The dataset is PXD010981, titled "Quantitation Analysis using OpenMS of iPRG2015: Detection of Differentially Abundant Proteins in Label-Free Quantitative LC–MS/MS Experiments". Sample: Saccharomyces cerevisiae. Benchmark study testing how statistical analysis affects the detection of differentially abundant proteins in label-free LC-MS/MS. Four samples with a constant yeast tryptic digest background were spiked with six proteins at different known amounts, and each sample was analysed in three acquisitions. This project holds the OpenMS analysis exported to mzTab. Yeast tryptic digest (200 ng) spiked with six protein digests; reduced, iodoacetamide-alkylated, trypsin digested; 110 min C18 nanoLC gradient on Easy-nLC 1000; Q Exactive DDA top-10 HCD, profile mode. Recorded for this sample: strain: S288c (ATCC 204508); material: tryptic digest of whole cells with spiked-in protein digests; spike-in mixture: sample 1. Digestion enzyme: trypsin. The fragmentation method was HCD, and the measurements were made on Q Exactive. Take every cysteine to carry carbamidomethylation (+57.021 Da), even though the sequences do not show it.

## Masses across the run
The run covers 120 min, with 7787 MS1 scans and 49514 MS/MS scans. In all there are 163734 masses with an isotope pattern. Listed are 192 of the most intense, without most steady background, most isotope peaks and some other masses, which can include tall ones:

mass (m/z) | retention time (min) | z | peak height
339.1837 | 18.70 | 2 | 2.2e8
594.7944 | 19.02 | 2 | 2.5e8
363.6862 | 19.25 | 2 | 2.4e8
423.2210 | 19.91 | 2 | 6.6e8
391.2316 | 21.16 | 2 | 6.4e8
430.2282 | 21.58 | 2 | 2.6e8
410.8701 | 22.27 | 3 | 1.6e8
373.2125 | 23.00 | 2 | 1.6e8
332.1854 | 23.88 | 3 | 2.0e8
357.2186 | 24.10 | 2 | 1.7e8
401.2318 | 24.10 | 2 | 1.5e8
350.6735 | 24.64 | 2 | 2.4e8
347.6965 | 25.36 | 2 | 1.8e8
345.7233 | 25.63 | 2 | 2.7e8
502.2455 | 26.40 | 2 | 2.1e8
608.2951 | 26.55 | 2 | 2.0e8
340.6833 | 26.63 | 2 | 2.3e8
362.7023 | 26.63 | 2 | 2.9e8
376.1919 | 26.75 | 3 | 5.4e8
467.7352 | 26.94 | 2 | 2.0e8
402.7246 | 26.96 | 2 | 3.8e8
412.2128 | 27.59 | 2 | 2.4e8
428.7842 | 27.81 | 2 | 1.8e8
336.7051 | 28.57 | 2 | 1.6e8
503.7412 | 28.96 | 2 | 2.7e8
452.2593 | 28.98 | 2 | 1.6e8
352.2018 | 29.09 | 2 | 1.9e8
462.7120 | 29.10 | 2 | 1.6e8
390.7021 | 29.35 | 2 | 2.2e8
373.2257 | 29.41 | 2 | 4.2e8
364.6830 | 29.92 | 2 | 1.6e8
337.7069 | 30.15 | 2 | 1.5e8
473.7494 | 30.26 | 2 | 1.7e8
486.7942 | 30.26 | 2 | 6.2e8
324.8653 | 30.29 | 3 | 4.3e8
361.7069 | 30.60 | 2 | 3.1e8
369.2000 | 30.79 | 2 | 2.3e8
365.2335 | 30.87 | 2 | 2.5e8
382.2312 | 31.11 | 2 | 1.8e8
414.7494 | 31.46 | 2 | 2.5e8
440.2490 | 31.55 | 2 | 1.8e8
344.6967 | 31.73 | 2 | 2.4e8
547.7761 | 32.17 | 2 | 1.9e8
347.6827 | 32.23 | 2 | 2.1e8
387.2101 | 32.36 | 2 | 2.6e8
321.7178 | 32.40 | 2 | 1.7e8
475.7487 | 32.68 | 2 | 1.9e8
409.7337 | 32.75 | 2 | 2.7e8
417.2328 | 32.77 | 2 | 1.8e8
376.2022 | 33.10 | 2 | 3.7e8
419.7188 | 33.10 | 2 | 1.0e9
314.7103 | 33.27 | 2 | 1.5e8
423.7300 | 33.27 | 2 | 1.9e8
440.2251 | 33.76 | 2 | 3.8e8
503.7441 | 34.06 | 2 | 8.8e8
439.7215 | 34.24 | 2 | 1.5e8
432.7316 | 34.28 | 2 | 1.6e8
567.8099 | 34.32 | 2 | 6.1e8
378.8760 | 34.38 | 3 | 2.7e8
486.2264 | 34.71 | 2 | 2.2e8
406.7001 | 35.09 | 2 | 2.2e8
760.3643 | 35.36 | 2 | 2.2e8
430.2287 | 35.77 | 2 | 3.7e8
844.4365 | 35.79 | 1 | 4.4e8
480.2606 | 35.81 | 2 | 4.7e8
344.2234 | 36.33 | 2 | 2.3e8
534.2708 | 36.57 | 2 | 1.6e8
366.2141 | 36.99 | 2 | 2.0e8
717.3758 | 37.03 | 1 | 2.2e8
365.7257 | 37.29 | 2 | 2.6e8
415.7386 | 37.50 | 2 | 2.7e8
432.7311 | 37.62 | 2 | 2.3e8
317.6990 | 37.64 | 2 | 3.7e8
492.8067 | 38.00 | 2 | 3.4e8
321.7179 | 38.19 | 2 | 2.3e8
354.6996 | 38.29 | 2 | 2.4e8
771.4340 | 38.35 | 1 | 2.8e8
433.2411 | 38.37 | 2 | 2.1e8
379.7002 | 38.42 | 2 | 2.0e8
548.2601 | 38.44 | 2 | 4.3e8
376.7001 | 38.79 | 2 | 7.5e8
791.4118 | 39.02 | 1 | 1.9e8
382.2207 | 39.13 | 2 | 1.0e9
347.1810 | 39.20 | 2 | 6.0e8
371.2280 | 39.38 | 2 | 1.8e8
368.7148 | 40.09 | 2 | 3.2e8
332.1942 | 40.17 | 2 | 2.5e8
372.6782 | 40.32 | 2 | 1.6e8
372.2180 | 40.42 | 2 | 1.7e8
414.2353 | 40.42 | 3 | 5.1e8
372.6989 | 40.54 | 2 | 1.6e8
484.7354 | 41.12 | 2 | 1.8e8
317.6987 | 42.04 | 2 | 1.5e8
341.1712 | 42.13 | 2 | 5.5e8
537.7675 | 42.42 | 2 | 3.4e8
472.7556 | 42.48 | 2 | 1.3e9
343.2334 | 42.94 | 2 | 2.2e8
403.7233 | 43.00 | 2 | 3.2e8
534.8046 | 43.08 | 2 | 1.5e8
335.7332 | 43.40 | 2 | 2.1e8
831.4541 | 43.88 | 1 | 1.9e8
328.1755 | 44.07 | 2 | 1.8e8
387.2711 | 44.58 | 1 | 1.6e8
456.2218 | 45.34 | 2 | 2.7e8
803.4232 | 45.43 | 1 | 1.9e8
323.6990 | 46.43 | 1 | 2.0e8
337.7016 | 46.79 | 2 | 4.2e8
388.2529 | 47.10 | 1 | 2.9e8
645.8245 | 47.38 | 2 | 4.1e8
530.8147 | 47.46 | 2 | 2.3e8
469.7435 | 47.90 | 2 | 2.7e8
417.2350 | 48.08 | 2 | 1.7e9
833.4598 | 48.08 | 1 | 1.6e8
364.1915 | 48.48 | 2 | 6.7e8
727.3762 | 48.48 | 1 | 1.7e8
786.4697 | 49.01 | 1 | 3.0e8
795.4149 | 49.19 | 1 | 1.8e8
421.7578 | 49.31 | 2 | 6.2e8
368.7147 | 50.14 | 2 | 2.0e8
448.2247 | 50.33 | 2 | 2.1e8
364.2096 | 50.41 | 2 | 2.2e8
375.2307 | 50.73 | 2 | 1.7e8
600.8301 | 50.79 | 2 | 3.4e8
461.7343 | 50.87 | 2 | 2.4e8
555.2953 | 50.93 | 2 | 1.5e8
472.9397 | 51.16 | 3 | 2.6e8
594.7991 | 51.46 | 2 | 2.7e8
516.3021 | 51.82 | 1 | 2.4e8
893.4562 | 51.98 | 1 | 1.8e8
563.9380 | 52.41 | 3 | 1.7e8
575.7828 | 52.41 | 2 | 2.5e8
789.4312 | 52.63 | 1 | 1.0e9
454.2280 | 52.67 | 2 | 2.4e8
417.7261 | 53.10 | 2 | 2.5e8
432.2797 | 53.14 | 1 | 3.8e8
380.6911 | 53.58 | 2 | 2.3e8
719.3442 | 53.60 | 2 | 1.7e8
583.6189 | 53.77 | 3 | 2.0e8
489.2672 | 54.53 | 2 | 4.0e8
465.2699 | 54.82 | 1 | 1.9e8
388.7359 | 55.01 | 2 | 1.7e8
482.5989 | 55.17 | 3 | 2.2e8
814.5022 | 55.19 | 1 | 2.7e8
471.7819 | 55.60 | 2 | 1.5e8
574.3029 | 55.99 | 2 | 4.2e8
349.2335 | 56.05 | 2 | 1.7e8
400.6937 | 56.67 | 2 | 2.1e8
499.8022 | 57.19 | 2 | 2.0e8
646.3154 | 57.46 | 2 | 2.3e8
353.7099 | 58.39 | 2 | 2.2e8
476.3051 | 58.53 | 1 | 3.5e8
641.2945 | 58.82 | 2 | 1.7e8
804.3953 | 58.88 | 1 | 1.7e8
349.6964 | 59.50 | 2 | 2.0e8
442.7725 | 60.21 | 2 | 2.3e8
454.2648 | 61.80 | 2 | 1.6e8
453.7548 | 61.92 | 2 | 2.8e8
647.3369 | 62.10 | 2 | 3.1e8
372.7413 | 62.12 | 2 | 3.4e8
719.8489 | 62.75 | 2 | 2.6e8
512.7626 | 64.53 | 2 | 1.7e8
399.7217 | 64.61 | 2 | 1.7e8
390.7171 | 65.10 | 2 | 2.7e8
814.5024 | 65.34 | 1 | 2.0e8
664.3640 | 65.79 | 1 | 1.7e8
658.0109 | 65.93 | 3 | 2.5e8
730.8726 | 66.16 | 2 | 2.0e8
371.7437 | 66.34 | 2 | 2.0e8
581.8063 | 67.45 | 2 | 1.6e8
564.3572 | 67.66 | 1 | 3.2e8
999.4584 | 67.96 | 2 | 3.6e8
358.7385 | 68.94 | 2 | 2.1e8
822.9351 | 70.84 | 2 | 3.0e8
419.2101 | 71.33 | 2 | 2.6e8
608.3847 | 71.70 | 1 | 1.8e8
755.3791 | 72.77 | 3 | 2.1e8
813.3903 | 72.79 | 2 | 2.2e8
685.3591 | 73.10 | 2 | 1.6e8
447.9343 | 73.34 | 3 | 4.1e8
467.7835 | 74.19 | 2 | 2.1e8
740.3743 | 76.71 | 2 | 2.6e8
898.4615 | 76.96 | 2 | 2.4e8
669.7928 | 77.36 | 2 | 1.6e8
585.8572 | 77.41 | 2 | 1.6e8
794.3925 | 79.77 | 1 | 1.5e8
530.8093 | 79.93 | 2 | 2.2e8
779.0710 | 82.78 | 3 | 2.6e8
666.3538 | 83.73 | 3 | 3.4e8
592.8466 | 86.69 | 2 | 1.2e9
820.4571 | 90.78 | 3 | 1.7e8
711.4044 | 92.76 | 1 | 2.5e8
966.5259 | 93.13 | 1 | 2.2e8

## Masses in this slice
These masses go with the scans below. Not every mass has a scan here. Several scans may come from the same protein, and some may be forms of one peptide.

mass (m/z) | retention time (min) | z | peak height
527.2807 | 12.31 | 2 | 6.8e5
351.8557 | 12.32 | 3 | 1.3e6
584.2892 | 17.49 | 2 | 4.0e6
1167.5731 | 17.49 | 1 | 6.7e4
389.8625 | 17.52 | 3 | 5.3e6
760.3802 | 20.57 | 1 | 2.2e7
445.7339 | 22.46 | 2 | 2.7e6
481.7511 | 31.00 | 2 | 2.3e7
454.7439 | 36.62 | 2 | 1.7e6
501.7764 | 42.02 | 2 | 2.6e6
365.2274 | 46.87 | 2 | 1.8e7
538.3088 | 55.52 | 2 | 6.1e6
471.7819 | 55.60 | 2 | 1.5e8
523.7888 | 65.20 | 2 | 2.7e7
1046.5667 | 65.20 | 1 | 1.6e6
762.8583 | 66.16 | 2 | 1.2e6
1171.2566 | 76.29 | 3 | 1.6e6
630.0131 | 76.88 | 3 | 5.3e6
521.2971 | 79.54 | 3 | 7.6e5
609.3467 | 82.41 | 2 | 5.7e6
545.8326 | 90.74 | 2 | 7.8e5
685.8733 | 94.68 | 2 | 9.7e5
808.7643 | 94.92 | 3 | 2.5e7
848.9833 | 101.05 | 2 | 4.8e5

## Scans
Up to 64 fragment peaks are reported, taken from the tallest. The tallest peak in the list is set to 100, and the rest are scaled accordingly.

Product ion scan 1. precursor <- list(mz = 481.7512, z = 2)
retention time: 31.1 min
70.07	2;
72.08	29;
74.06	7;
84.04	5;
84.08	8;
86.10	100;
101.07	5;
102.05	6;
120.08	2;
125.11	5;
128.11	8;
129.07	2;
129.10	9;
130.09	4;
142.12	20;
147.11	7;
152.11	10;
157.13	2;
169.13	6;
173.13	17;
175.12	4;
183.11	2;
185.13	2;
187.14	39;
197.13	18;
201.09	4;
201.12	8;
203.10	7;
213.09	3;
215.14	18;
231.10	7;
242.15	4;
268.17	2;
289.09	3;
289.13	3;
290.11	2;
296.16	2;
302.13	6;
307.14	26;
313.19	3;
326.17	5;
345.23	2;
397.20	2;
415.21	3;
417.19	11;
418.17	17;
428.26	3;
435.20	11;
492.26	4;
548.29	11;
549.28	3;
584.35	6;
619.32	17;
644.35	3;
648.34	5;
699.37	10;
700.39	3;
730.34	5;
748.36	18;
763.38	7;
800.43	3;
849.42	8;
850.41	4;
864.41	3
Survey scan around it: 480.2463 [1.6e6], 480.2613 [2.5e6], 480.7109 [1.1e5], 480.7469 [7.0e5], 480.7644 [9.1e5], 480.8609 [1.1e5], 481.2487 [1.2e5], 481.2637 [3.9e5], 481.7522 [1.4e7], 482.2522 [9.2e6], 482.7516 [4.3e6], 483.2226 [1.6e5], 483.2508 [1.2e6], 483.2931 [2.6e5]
Potential peptides:
* LTEAIQCK [confident, 99%]
Labelled peaks:
70.07	2 ?;
72.08	29 ?;
74.06	7 imm(T);
84.04	5 imm(E-H2O);
84.08	8 imm(K-NH3);
86.10	100 imm(L/I);
101.07	5 imm(Q);
102.05	6 imm(E);
120.08	2 ?;
125.11	5 ?;
128.11	8 ?;
129.07	2 ?;
129.10	9 y_1-H2O;
130.09	4 y_1-NH3;
142.12	20 ?;
147.11	7 y_1;
152.11	10 ?;
157.13	2 int. AI-CO;
169.13	6 ?;
173.13	17 ?;
175.12	4 ?;
183.11	2 ?;
185.13	2 int. AI;
187.14	39 a_2;
197.13	18 b_2-H2O;
201.09	4 int. EA;
201.12	8 ?;
203.10	7 int. TE-CO;
213.09	3 int. TE-H2O;
215.14	18 b_2;
231.10	7 int. TE;
242.15	4 int. IQ;
268.17	2 ?;
289.09	3 int. QC;
289.13	3 y_2-H2O;
290.11	2 y_2-NH3;
296.16	2 ?;
302.13	6 int. TEA;
307.14	26 y_2;
313.19	3 int. AIQ;
326.17	5 b_3-H2O;
345.23	2 ?;
397.20	2 b_4-H2O;
415.21	3 b_4;
417.19	11 y_3-H2O;
418.17	17 y_3-NH3;
428.26	3 ?;
435.20	11 y_3;
492.26	4 ?;
548.29	11 y_4;
549.28	3 ?;
584.35	6 ?;
619.32	17 y_5;
644.35	3 ?;
648.34	5 ?;
699.37	10 ?;
700.39	3 ?;
730.34	5 y_6-H2O;
748.36	18 y_6;
763.38	7 ?;
800.43	3 ?;
849.42	8 y_7;
850.41	4 ?;
864.41	3 ?

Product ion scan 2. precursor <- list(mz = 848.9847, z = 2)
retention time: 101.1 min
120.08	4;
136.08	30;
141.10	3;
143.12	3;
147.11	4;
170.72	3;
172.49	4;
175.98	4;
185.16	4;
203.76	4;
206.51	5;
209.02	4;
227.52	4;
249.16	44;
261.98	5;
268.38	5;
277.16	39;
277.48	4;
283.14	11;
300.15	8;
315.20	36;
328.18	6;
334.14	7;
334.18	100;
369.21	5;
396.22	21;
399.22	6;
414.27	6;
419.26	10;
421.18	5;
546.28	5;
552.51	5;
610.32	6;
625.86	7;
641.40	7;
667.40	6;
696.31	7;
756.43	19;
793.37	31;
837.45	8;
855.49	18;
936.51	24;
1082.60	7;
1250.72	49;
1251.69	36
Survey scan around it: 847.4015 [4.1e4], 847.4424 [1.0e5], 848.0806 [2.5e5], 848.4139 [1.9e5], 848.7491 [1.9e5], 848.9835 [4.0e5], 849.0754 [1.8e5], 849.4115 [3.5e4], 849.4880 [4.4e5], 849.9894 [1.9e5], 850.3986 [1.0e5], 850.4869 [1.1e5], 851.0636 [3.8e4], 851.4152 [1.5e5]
Potential peptides:
* YLGLPANLVDLNVPAK [confident, 99%]
Labelled peaks:
120.08	4 ?;
136.08	30 imm(Y);
141.10	3 ?;
143.12	3 ?;
147.11	4 y_1;
170.72	3 ?;
172.49	4 ?;
175.98	4 ?;
185.16	4 ?;
203.76	4 ?;
206.51	5 ?;
209.02	4 ?;
227.52	4 ?;
249.16	44 a_2;
261.98	5 ?;
268.38	5 ?;
277.16	39 b_2;
277.48	4 ?;
283.14	11 int. PAN;
300.15	8 ?;
315.20	36 y_3;
328.18	6 int. LVD;
334.14	7 ?;
334.18	100 b_3;
369.21	5 ?;
396.22	21 int. LPAN;
399.22	6 ?;
414.27	6 y_4;
419.26	10 ?;
421.18	5 ?;
546.28	5 ?;
552.51	5 ?;
610.32	6 ?;
625.86	7 y_12²⁺;
641.40	7 y_6;
667.40	6 ?;
696.31	7 ?;
756.43	19 y_7;
793.37	31 ?;
837.45	8 ?;
855.49	18 y_8;
936.51	24 ?;
1082.60	7 y_10;
1250.72	49 y_12;
1251.69	36 ?

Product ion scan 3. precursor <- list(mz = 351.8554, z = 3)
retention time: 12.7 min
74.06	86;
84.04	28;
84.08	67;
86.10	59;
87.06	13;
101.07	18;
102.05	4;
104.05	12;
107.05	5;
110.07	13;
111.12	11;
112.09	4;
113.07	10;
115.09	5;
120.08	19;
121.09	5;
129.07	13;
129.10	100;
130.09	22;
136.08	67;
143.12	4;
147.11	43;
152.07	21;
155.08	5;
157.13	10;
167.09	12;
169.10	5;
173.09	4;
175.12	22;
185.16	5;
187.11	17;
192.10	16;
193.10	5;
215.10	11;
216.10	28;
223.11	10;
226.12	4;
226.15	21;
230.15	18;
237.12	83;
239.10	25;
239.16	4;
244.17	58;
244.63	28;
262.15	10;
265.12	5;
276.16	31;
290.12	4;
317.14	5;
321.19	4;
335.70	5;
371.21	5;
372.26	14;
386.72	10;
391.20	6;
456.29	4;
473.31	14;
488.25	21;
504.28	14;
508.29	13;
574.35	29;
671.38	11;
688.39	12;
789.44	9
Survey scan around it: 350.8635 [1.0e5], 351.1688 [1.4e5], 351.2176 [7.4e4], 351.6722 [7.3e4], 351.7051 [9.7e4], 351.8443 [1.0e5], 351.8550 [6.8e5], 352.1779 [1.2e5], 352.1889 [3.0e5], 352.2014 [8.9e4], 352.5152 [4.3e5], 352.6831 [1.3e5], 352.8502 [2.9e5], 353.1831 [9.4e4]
Potential peptides:
* TYTNTTKPK [confident, 99%]
Labelled peaks:
74.06	86 y_1²⁺;
84.04	28 ?;
84.08	67 imm(K-NH3);
86.10	59 ?;
87.06	13 imm(N);
101.07	18 ?;
102.05	4 ?;
104.05	12 ?;
107.05	5 ?;
110.07	13 ?;
111.12	11 ?;
112.09	4 ?;
113.07	10 ?;
115.09	5 ?;
120.08	19 ?;
121.09	5 ?;
129.07	13 ?;
129.10	100 y_1-H2O;
130.09	22 y_1-NH3;
136.08	67 imm(Y);
143.12	4 ?;
147.11	43 y_1;
152.07	21 ?;
155.08	5 ?;
157.13	10 ?;
167.09	12 ?;
169.10	5 ?;
173.09	4 ?;
175.12	22 ?;
185.16	5 ?;
187.11	17 ?;
192.10	16 ?;
193.10	5 ?;
215.10	11 ?;
216.10	28 ?;
223.11	10 ?;
226.12	4 ?;
226.15	21 y_2-H2O;
230.15	18 ?;
237.12	83 a_2;
239.10	25 ?;
239.16	4 ?;
244.17	58 y_2;
244.63	28 ?;
262.15	10 ?;
265.12	5 b_2;
276.16	31 ?;
290.12	4 ?;
317.14	5 ?;
321.19	4 ?;
335.70	5 y_6-H2O²⁺;
371.21	5 ?;
372.26	14 y_3;
386.72	10 y_7-NH3²⁺;
391.20	6 ?;
456.29	4 y_4-NH3;
473.31	14 y_4;
488.25	21 ?;
504.28	14 ?;
508.29	13 ?;
574.35	29 y_5;
671.38	11 y_6-NH3;
688.39	12 y_6;
789.44	9 y_7

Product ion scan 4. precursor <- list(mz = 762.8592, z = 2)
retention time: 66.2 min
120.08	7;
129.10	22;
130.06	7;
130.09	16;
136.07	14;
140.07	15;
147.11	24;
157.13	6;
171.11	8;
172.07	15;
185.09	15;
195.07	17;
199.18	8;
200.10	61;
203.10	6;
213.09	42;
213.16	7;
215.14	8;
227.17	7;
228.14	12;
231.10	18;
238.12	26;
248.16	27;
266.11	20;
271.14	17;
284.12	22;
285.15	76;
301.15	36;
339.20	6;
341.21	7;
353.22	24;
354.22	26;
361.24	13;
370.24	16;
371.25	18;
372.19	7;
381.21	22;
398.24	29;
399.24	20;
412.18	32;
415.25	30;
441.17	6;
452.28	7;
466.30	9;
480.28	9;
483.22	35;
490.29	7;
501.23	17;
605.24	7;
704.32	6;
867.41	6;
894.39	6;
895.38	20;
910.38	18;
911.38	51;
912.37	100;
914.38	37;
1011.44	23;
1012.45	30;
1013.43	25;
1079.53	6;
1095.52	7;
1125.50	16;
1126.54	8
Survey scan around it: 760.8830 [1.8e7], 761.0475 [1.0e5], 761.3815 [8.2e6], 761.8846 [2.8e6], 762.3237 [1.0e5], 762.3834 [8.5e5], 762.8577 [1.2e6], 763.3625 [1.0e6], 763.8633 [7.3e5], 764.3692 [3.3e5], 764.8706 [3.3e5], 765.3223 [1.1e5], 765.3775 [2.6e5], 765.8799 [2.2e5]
Potential peptides: no confident match

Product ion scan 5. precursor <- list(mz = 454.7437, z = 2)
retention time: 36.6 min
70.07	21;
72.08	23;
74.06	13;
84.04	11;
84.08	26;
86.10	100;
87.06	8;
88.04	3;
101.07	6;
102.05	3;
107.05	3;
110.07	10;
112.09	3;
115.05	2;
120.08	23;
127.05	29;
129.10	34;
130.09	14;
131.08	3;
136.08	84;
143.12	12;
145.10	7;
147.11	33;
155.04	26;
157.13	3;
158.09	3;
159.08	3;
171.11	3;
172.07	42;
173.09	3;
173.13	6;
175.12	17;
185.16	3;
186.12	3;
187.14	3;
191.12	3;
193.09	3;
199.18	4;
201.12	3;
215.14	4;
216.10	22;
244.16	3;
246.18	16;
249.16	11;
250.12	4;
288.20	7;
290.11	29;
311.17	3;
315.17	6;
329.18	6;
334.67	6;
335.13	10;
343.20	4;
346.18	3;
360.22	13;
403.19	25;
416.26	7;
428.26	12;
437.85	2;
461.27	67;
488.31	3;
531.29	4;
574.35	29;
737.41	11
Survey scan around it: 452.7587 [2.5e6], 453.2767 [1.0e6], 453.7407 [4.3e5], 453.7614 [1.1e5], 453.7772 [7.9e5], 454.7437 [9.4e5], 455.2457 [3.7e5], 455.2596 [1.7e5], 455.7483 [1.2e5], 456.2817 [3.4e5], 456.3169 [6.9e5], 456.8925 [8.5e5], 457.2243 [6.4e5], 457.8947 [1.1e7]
Potential peptides:
* GNYITNVK [confident, 99%]
Labelled peaks:
70.07	21 ?;
72.08	23 imm(V);
74.06	13 imm(T);
84.04	11 ?;
84.08	26 imm(K-NH3);
86.10	100 imm(L/I);
87.06	8 imm(N);
88.04	3 ?;
101.07	6 ?;
102.05	3 ?;
107.05	3 ?;
110.07	10 ?;
112.09	3 ?;
115.05	2 ?;
120.08	23 ?;
127.05	29 ?;
129.10	34 y_1-H2O;
130.09	14 y_1-NH3;
131.08	3 ?;
136.08	84 imm(Y);
143.12	12 ?;
145.10	7 ?;
147.11	33 y_1;
155.04	26 b_2-NH3;
157.13	3 ?;
158.09	3 ?;
159.08	3 ?;
171.11	3 ?;
172.07	42 b_2;
173.09	3 ?;
173.13	6 ?;
175.12	17 ?;
185.16	3 ?;
186.12	3 ?;
187.14	3 int. IT-CO;
191.12	3 ?;
193.09	3 ?;
199.18	4 ?;
201.12	3 ?;
215.14	4 int. IT;
216.10	22 int. TN;
244.16	3 ?;
246.18	16 y_2;
249.16	11 ?;
250.12	4 ?;
288.20	7 ?;
290.11	29 ?;
311.17	3 int. ITN-H2O;
315.17	6 int. TNV;
329.18	6 int. ITN;
334.67	6 ?;
335.13	10 b_3;
343.20	4 y_3-NH3;
346.18	3 ?;
360.22	13 y_3;
403.19	25 ?;
416.26	7 ?;
428.26	12 ?;
437.85	2 ?;
461.27	67 y_4;
488.31	3 ?;
531.29	4 ?;
574.35	29 y_5;
737.41	11 y_6

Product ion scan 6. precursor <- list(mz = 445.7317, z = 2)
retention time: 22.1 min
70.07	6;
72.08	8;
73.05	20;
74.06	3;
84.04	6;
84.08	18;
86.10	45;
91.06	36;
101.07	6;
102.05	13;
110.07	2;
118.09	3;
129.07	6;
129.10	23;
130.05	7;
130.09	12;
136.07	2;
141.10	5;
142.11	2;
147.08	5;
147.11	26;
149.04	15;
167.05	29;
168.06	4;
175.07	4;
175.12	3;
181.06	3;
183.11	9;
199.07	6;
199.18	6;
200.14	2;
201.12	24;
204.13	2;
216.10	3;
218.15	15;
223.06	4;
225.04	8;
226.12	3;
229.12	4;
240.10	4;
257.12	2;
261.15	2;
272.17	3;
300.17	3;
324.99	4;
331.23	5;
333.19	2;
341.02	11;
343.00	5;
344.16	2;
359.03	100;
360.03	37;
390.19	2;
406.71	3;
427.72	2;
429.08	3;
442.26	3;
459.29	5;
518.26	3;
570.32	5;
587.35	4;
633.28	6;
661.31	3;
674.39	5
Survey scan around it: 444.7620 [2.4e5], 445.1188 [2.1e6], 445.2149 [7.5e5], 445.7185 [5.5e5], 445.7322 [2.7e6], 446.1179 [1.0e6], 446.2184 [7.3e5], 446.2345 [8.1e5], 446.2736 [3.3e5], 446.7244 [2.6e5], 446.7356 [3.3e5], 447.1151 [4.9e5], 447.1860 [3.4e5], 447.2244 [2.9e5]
Potential peptides:
* [Acetyl]-SSSQQIAK [confident, 99%]
Labelled peaks:
70.07	6 ?;
72.08	8 ?;
73.05	20 ?;
74.06	3 ?;
84.04	6 imm(Q-NH3);
84.08	18 imm(K-NH3);
86.10	45 imm(L/I);
91.06	36 ?;
101.07	6 imm(Q);
102.05	13 a_1;
110.07	2 ?;
118.09	3 ?;
129.07	6 ?;
129.10	23 y_1-H2O;
130.05	7 b_1;
130.09	12 y_1-NH3;
136.07	2 ?;
141.10	5 ?;
142.11	2 ?;
147.08	5 ?;
147.11	26 y_1;
149.04	15 ?;
167.05	29 ?;
168.06	4 ?;
175.07	4 ?;
175.12	3 ?;
181.06	3 ?;
183.11	9 ?;
199.07	6 b_2-H2O;
199.18	6 ?;
200.14	2 y_2-H2O;
201.12	24 y_2-NH3;
204.13	2 ?;
216.10	3 ?;
218.15	15 y_2;
223.06	4 ?;
225.04	8 ?;
226.12	3 ?;
229.12	4 ?;
240.10	4 ?;
257.12	2 ?;
261.15	2 ?;
272.17	3 ?;
300.17	3 ?;
324.99	4 ?;
331.23	5 y_3;
333.19	2 ?;
341.02	11 ?;
343.00	5 ?;
344.16	2 int. SQQ;
359.03	100 ?;
360.03	37 ?;
390.19	2 ?;
406.71	3 ?;
427.72	2 ?;
429.08	3 ?;
442.26	3 y_4-NH3;
459.29	5 y_4;
518.26	3 ?;
570.32	5 y_5-NH3;
587.35	4 y_5;
633.28	6 ?;
661.31	3 ?;
674.39	5 y_6

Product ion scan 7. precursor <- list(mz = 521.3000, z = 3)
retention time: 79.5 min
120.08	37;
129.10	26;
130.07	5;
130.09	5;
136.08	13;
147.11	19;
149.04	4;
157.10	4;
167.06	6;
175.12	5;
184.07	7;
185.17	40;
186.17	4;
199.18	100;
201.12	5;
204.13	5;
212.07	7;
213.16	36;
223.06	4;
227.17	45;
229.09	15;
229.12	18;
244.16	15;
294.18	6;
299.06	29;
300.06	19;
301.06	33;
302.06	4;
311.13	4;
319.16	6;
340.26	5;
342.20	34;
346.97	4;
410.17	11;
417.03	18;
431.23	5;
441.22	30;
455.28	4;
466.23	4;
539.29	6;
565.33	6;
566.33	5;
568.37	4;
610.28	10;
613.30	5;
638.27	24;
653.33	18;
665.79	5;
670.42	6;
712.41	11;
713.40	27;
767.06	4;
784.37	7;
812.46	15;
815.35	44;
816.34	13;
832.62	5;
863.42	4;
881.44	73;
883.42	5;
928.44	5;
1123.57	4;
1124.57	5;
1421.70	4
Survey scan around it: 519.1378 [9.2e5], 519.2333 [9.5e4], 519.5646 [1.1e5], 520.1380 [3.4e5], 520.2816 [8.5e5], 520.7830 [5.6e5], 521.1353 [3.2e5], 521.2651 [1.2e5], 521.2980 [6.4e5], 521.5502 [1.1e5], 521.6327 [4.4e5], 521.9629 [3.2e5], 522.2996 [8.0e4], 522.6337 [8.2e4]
Potential peptides:
* LILVEIPMNTGHPK [probable, 90%]
Labelled peaks:
120.08	37 ?;
129.10	26 y_1-H2O;
130.07	5 ?;
130.09	5 y_1-NH3;
136.08	13 ?;
147.11	19 y_1;
149.04	4 ?;
157.10	4 ?;
167.06	6 ?;
175.12	5 ?;
184.07	7 ?;
185.17	40 ?;
186.17	4 ?;
199.18	100 a_2;
201.12	5 ?;
204.13	5 ?;
212.07	7 ?;
213.16	36 ?;
223.06	4 ?;
227.17	45 b_2;
229.09	15 ?;
229.12	18 ?;
244.16	15 y_2;
294.18	6 ?;
299.06	29 ?;
300.06	19 ?;
301.06	33 ?;
302.06	4 ?;
311.13	4 ?;
319.16	6 ?;
340.26	5 b_3;
342.20	34 int. LVE;
346.97	4 ?;
410.17	11 ?;
417.03	18 ?;
431.23	5 ?;
441.22	30 y_8²⁺;
455.28	4 int. ILVE;
466.23	4 ?;
539.29	6 y_5;
565.33	6 ?;
566.33	5 ?;
568.37	4 b_5;
610.28	10 ?;
613.30	5 ?;
638.27	24 ?;
653.33	18 y_6;
665.79	5 ?;
670.42	6 ?;
712.41	11 ?;
713.40	27 ?;
767.06	4 ?;
784.37	7 y_7;
812.46	15 ?;
815.35	44 ?;
816.34	13 ?;
832.62	5 ?;
863.42	4 y_8-H2O;
881.44	73 y_8;
883.42	5 ?;
928.44	5 ?;
1123.57	4 y_10;
1124.57	5 y_10 13C;
1421.70	4 ?

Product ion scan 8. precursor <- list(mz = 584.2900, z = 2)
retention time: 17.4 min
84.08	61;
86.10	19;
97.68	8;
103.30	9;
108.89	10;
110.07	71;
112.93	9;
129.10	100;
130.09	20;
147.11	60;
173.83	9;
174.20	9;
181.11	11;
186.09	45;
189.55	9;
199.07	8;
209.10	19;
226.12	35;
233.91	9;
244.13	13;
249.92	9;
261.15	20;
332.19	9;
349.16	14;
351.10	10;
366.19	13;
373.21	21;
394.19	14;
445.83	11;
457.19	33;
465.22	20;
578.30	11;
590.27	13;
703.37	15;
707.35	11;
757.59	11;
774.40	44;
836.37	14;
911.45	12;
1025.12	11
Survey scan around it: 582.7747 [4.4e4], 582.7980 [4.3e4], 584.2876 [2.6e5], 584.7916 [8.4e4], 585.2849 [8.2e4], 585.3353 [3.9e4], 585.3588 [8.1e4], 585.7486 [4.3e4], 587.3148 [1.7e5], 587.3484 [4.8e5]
Potential peptides:
* ANAHAIEEANK [confident, 99%]
Labelled peaks:
84.08	61 imm(K-NH3);
86.10	19 imm(L/I);
97.68	8 ?;
103.30	9 ?;
108.89	10 ?;
110.07	71 imm(H);
112.93	9 ?;
129.10	100 y_1-H2O;
130.09	20 y_1-NH3;
147.11	60 y_1;
173.83	9 ?;
174.20	9 ?;
181.11	11 int. AH-CO;
186.09	45 b_2;
189.55	9 ?;
199.07	8 ?;
209.10	19 int. AH;
226.12	35 ?;
233.91	9 ?;
244.13	13 y_2-NH3;
249.92	9 ?;
261.15	20 y_2;
332.19	9 y_3;
349.16	14 ?;
351.10	10 ?;
366.19	13 a_4;
373.21	21 ?;
394.19	14 b_4;
445.83	11 ?;
457.19	33 ?;
465.22	20 b_5;
578.30	11 b_6;
590.27	13 ?;
703.37	15 y_6;
707.35	11 b_7;
757.59	11 ?;
774.40	44 y_7;
836.37	14 b_8;
911.45	12 y_8;
1025.12	11 ?

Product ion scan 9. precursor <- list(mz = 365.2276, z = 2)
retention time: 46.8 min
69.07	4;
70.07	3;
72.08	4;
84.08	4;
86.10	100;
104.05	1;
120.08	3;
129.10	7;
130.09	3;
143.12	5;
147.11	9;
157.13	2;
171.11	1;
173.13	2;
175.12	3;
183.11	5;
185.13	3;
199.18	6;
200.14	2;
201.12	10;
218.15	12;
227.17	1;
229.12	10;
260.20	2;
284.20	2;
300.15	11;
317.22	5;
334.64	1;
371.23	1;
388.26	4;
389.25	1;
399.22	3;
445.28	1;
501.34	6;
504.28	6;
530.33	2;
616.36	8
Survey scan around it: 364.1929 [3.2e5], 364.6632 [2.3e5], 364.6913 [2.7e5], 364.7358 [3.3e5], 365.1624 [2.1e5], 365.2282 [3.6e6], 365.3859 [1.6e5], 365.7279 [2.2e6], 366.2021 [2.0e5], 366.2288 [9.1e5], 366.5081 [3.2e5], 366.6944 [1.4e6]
Potential peptides:
* IDLAVAK [possible, 60%]
* LDIAVAK [possible, 40%]
The I/L forms fit the peaks equally well.
Labelled peaks (best match):
69.07	4 ?;
70.07	3 ?;
72.08	4 imm(V);
84.08	4 imm(K-NH3);
86.10	100 imm(L/I);
104.05	1 ?;
120.08	3 ?;
129.10	7 y_1-H2O;
130.09	3 y_1-NH3;
143.12	5 int. AV-CO;
147.11	9 y_1;
157.13	2 int. LA-CO;
171.11	1 int. AV;
173.13	2 ?;
175.12	3 ?;
183.11	5 ?;
185.13	3 int. LA;
199.18	6 ?;
200.14	2 y_2-H2O;
201.12	10 a_2;
218.15	12 y_2;
227.17	1 ?;
229.12	10 b_2;
260.20	2 ?;
284.20	2 int. LAV;
300.15	11 int. DLA;
317.22	5 y_3;
334.64	1 ?;
371.23	1 y_4-NH3;
388.26	4 y_4;
389.25	1 ?;
399.22	3 int. DLAV;
445.28	1 ?;
501.34	6 y_5;
504.28	6 ?;
530.33	2 ?;
616.36	8 y_6

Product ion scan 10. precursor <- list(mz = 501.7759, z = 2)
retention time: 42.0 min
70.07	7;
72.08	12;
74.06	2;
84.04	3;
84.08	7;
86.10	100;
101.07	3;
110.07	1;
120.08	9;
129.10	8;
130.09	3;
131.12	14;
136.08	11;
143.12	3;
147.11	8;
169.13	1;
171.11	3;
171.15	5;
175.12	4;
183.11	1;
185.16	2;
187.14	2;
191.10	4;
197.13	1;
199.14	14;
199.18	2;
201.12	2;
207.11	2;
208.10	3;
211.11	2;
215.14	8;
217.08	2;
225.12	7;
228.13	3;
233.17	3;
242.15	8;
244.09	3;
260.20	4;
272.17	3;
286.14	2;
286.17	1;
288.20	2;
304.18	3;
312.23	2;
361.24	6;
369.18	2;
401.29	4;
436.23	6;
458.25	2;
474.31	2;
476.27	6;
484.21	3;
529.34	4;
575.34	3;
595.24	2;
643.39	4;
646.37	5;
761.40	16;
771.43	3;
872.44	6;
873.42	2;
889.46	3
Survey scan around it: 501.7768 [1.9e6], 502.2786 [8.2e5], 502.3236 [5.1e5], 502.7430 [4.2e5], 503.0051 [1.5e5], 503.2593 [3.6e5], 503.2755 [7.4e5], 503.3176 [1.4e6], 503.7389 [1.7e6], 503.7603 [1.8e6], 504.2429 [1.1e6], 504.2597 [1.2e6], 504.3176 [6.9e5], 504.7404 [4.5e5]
Potential peptides:
* IQDAVDTIK [confident, 99%]
Labelled peaks:
70.07	7 ?;
72.08	12 imm(V);
74.06	2 imm(T);
84.04	3 imm(Q-NH3);
84.08	7 imm(K-NH3);
86.10	100 imm(L/I);
101.07	3 imm(Q);
110.07	1 ?;
120.08	9 ?;
129.10	8 y_1-H2O;
130.09	3 y_1-NH3;
131.12	14 ?;
136.08	11 ?;
143.12	3 int. AV-CO;
147.11	8 y_1;
169.13	1 ?;
171.11	3 int. AV;
171.15	5 ?;
175.12	4 ?;
183.11	1 ?;
185.16	2 ?;
187.14	2 int. TI-CO;
191.10	4 ?;
197.13	1 int. TI-H2O;
199.14	14 ?;
199.18	2 ?;
201.12	2 ?;
207.11	2 ?;
208.10	3 ?;
211.11	2 ?;
215.14	8 int. TI;
217.08	2 int. DT;
225.12	7 b_2-NH3;
228.13	3 ?;
233.17	3 ?;
242.15	8 b_2;
244.09	3 int. QD;
260.20	4 y_2;
272.17	3 ?;
286.14	2 int. DAV;
286.17	1 ?;
288.20	2 ?;
304.18	3 ?;
312.23	2 ?;
361.24	6 y_3;
369.18	2 ?;
401.29	4 ?;
436.23	6 y_8-H2O²⁺;
458.25	2 y_4-H2O;
474.31	2 ?;
476.27	6 y_4;
484.21	3 ?;
529.34	4 ?;
575.34	3 y_5;
595.24	2 ?;
643.39	4 ?;
646.37	5 y_6;
761.40	16 y_7;
771.43	3 ?;
872.44	6 y_8-NH3;
873.42	2 ?;
889.46	3 y_8

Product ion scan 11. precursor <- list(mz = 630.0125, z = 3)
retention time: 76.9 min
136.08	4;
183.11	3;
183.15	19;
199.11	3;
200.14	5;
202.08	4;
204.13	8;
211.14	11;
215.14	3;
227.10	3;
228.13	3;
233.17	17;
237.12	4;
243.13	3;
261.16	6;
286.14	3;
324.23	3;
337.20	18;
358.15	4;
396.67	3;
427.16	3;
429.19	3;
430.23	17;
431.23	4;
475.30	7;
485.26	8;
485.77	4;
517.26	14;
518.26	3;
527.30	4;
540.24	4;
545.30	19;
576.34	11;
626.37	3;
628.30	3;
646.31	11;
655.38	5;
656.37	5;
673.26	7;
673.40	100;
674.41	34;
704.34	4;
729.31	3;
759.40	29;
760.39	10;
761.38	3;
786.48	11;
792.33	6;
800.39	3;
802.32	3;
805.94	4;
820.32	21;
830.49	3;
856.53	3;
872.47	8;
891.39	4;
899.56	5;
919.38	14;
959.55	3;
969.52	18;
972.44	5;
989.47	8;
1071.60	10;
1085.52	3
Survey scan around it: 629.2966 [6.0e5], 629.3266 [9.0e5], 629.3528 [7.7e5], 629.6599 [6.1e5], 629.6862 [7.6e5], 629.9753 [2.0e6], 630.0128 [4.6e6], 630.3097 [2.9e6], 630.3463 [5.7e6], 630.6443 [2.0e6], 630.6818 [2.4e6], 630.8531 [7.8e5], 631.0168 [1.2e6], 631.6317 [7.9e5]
Potential peptides:
* FLQNSNLGDIIPTATRK [confident, 99%]
Labelled peaks:
136.08	4 ?;
183.11	3 ?;
183.15	19 int. IP-CO;
199.11	3 int. PT;
200.14	5 int. NL-CO;
202.08	4 int. NS;
204.13	8 ?;
211.14	11 int. IP;
215.14	3 ?;
227.10	3 ?;
228.13	3 int. NL;
233.17	17 a_2;
237.12	4 ?;
243.13	3 ?;
261.16	6 b_2;
286.14	3 int. LGD;
324.23	3 int. IIP;
337.20	18 y_6²⁺;
358.15	4 ?;
396.67	3 ?;
427.16	3 ?;
429.19	3 ?;
430.23	17 ?;
431.23	4 ?;
475.30	7 y_4;
485.26	8 ?;
485.77	4 ?;
517.26	14 ?;
518.26	3 ?;
527.30	4 y_10-H2O²⁺;
540.24	4 ?;
545.30	19 ?;
576.34	11 y_5;
626.37	3 ?;
628.30	3 ?;
646.31	11 ?;
655.38	5 y_6-H2O;
656.37	5 y_6-NH3;
673.26	7 ?;
673.40	100 y_6;
674.41	34 ?;
704.34	4 b_6;
729.31	3 ?;
759.40	29 ?;
760.39	10 ?;
761.38	3 ?;
786.48	11 y_7;
792.33	6 ?;
800.39	3 b_7-NH3;
802.32	3 ?;
805.94	4 y_15-NH3²⁺;
820.32	21 ?;
830.49	3 ?;
856.53	3 ?;
872.47	8 ?;
891.39	4 ?;
899.56	5 y_8;
919.38	14 ?;
959.55	3 ?;
969.52	18 ?;
972.44	5 b_9-NH3;
989.47	8 b_9;
1071.60	10 y_10;
1085.52	3 b_10-NH3

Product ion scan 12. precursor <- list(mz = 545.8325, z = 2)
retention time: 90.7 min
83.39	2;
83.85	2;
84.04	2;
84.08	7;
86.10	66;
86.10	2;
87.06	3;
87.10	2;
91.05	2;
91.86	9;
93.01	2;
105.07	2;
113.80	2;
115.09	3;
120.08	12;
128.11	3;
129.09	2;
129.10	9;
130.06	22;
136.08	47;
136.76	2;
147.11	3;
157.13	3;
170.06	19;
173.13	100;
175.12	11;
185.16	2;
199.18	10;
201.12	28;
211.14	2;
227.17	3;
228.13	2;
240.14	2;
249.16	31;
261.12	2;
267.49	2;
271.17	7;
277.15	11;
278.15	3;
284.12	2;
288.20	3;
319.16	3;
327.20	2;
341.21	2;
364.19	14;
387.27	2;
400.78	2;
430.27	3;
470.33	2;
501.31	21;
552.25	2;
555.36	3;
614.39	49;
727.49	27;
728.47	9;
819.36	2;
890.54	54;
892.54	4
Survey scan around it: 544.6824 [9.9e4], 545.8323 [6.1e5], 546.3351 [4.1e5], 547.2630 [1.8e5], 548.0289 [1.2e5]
Potential peptides:
* SIYILNVIR [confident, 99%]
Labelled peaks:
83.39	2 ?;
83.85	2 ?;
84.04	2 ?;
84.08	7 ?;
86.10	66 imm(L/I);
86.10	2 ?;
87.06	3 imm(N);
87.10	2 imm(L/I) 13C;
91.05	2 ?;
91.86	9 ?;
93.01	2 ?;
105.07	2 ?;
113.80	2 ?;
115.09	3 ?;
120.08	12 ?;
128.11	3 ?;
129.09	2 ?;
129.10	9 ?;
130.06	22 ?;
136.08	47 imm(Y);
136.76	2 ?;
147.11	3 ?;
157.13	3 ?;
170.06	19 ?;
173.13	100 a_2;
175.12	11 y_1;
185.16	2 ?;
199.18	10 int. IL-CO;
201.12	28 b_2;
211.14	2 ?;
227.17	3 int. IL;
228.13	2 int. LN;
240.14	2 ?;
249.16	31 int. IY-CO;
261.12	2 ?;
267.49	2 ?;
271.17	7 y_2-NH3;
277.15	11 int. IY;
278.15	3 ?;
284.12	2 ?;
288.20	3 y_2;
319.16	3 ?;
327.20	2 ?;
341.21	2 int. ILN;
364.19	14 b_3;
387.27	2 y_3;
400.78	2 ?;
430.27	3 ?;
470.33	2 ?;
501.31	21 y_4;
552.25	2 ?;
555.36	3 ?;
614.39	49 y_5;
727.49	27 y_6;
728.47	9 ?;
819.36	2 ?;
890.54	54 y_7;
892.54	4 ?

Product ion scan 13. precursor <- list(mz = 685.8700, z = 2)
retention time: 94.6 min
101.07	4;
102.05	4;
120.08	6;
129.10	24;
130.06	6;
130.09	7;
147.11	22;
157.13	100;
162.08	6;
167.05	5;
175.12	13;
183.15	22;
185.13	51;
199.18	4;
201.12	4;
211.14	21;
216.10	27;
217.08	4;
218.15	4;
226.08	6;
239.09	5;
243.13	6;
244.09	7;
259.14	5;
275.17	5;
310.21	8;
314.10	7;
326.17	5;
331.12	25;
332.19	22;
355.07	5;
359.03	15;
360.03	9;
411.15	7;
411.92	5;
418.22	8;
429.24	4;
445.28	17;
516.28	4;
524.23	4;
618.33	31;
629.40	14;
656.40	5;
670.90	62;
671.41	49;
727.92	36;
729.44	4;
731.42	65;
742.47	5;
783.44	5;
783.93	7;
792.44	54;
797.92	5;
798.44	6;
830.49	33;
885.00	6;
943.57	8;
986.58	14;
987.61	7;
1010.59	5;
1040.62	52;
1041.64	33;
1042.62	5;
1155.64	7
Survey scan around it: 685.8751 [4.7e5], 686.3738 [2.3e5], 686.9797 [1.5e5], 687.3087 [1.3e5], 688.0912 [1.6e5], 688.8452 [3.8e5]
Potential peptides:
* TNDPLVLSLGWR [probable, 90%]
Labelled peaks:
101.07	4 ?;
102.05	4 ?;
120.08	6 ?;
129.10	24 ?;
130.06	6 ?;
130.09	7 ?;
147.11	22 ?;
157.13	100 ?;
162.08	6 ?;
167.05	5 ?;
175.12	13 y_1;
183.15	22 ?;
185.13	51 ?;
199.18	4 ?;
201.12	4 ?;
211.14	21 ?;
216.10	27 b_2;
217.08	4 ?;
218.15	4 ?;
226.08	6 ?;
239.09	5 ?;
243.13	6 ?;
244.09	7 ?;
259.14	5 ?;
275.17	5 ?;
310.21	8 int. PLV;
314.10	7 b_3-NH3;
326.17	5 int. DPL;
331.12	25 b_3;
332.19	22 ?;
355.07	5 ?;
359.03	15 ?;
360.03	9 ?;
411.15	7 b_4-NH3;
411.92	5 ?;
418.22	8 y_3;
429.24	4 ?;
445.28	17 ?;
516.28	4 ?;
524.23	4 b_5-NH3;
618.33	31 y_5;
629.40	14 ?;
656.40	5 ?;
670.90	62 ?;
671.41	49 ?;
727.92	36 ?;
729.44	4 ?;
731.42	65 y_6;
742.47	5 ?;
783.44	5 ?;
783.93	7 ?;
792.44	54 ?;
797.92	5 ?;
798.44	6 ?;
830.49	33 y_7;
885.00	6 ?;
943.57	8 y_8;
986.58	14 ?;
987.61	7 ?;
1010.59	5 ?;
1040.62	52 y_9;
1041.64	33 ?;
1042.62	5 ?;
1155.64	7 y_10

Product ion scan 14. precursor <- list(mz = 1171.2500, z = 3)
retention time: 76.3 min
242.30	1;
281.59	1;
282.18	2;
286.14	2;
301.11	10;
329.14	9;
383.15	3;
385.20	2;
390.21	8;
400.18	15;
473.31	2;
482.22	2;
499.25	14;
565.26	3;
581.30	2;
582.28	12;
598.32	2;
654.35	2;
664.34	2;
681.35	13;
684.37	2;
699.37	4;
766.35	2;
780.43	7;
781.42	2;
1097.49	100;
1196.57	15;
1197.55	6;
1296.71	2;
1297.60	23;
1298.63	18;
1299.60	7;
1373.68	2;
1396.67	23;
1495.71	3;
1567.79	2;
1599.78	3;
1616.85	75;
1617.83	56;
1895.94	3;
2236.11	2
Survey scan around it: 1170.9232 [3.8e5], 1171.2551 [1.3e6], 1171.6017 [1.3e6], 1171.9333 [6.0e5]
Potential peptides: none found

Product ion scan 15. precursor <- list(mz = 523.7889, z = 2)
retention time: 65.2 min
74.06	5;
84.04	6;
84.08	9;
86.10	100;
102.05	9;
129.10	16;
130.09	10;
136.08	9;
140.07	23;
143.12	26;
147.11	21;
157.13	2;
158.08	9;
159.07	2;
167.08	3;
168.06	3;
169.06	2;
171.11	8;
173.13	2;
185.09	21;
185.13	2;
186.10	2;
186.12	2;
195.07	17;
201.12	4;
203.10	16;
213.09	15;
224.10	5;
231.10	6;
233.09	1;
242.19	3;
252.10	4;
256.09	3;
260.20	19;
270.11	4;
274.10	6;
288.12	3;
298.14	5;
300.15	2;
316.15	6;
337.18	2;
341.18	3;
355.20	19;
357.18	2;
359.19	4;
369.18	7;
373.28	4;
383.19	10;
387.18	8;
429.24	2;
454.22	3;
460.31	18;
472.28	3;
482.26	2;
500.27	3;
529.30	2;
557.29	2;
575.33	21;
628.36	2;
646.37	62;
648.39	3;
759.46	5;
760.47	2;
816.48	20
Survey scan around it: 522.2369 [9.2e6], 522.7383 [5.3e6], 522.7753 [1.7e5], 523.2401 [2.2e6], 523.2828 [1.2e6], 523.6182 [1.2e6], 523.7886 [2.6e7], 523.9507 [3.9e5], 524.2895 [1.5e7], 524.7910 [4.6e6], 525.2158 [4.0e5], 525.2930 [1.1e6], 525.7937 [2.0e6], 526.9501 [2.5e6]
Potential peptides:
* ETGLADSLLK [confident, 99%]
Labelled peaks:
74.06	5 imm(T);
84.04	6 imm(E-H2O);
84.08	9 imm(K-NH3);
86.10	100 imm(L/I);
102.05	9 a_1;
129.10	16 y_1-H2O;
130.09	10 y_1-NH3;
136.08	9 ?;
140.07	23 ?;
143.12	26 int. GL-CO;
147.11	21 y_1;
157.13	2 int. LA-CO;
158.08	9 ?;
159.07	2 int. TG;
167.08	3 ?;
168.06	3 ?;
169.06	2 ?;
171.11	8 int. GL;
173.13	2 int. SL-CO;
185.09	21 ?;
185.13	2 int. LA;
186.10	2 ?;
186.12	2 ?;
195.07	17 ?;
201.12	4 int. SL;
203.10	16 a_2;
213.09	15 b_2-H2O;
224.10	5 ?;
231.10	6 b_2;
233.09	1 ?;
242.19	3 y_2-H2O;
252.10	4 ?;
256.09	3 int. ADS-H2O;
260.20	19 y_2;
270.11	4 b_3-H2O;
274.10	6 int. ADS;
288.12	3 b_3;
298.14	5 int. DSL-H2O;
300.15	2 int. LAD;
316.15	6 int. DSL;
337.18	2 ?;
341.18	3 ?;
355.20	19 ?;
357.18	2 int. GLAD;
359.19	4 ?;
369.18	7 ?;
373.28	4 y_3;
383.19	10 b_4-H2O;
387.18	8 int. LADS;
429.24	2 ?;
454.22	3 ?;
460.31	18 y_4;
472.28	3 ?;
482.26	2 ?;
500.27	3 ?;
529.30	2 ?;
557.29	2 ?;
575.33	21 y_5;
628.36	2 y_6-H2O;
646.37	62 y_6;
648.39	3 ?;
759.46	5 y_7;
760.47	2 ?;
816.48	20 y_8

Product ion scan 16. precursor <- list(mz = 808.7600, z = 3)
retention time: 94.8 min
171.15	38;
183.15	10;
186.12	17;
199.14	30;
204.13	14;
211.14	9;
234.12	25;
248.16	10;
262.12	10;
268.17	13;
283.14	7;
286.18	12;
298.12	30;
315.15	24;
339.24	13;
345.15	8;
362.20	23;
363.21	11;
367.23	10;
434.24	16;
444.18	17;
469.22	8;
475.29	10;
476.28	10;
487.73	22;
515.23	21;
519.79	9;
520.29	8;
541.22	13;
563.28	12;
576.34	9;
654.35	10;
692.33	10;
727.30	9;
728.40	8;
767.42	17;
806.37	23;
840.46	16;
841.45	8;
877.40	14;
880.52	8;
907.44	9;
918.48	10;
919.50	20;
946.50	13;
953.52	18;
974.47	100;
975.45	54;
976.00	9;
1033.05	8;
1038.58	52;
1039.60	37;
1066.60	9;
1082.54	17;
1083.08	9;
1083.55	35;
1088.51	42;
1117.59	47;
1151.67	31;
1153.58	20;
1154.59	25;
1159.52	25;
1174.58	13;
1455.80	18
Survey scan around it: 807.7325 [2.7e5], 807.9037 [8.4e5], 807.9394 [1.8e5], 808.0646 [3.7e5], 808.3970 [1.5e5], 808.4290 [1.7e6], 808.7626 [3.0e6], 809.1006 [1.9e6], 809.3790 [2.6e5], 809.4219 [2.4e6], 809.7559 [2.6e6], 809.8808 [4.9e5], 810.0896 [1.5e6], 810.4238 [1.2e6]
Potential peptides: unassigned

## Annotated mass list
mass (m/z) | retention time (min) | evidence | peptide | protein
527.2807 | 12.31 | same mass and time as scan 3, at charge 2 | TYTNTTKPK | TY1B-BL (or a close relative)
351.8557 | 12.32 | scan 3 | TYTNTTKPK | TY1B-BL (or a close relative)
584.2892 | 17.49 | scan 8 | ANAHAIEEANK | PRO2
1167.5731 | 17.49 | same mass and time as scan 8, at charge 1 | ANAHAIEEANK | PRO2
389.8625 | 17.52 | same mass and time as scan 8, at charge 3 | ANAHAIEEANK | PRO2
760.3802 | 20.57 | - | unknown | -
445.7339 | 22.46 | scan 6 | [Acetyl]-SSSQQIAK | PRO2
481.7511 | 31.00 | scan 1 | LTEAIQCK | PRO2
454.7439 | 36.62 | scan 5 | GNYITNVK | MEF1
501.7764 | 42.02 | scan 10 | IQDAVDTIK | SCW10
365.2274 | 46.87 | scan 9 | IDLAVAK (I or L uncertain) | PRO2 (or a close relative)
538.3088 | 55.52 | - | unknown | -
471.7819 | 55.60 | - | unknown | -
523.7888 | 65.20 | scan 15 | ETGLADSLLK | PRO2
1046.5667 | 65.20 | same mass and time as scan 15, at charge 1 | ETGLADSLLK | PRO2
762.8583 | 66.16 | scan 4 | unknown | -
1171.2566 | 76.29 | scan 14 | unknown | -
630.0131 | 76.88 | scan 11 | FLQNSNLGDIIPTATRK | TY1B-BL (or a close relative)
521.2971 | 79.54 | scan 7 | LILVEIPMNTGHPK | YGR117C
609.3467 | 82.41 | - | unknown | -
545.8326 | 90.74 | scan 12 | SIYILNVIR | YGR117C
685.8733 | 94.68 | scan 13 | TNDPLVLSLGWR | BMS1
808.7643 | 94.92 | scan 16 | unknown | -
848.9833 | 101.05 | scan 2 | YLGLPANLVDLNVPAK | PDC1 (or a close relative)

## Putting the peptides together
- Scans 1, 6, 8, 9 and 15: 5 peptides of Gamma-glutamyl phosphate reductase (PRO2, P54885). These scans cover residues 2-9, 39-66 and 308-315 of its 456 residues. 1 of the peptides could also come from a close relative.
- Scans 3 and 11: 2 peptides of Transposon Ty1-BL Gag-Pol polyprotein (TY1B-BL, Q12490). These scans cover residues 191-207 and 373-381 of its 1755 residues. Each could also come from a close relative.
- Scans 7 and 12: 2 peptides of Uncharacterized protein YGR117C (YGR117C, P53270). These scans cover residues 357-370 and 465-473 of its 476 residues.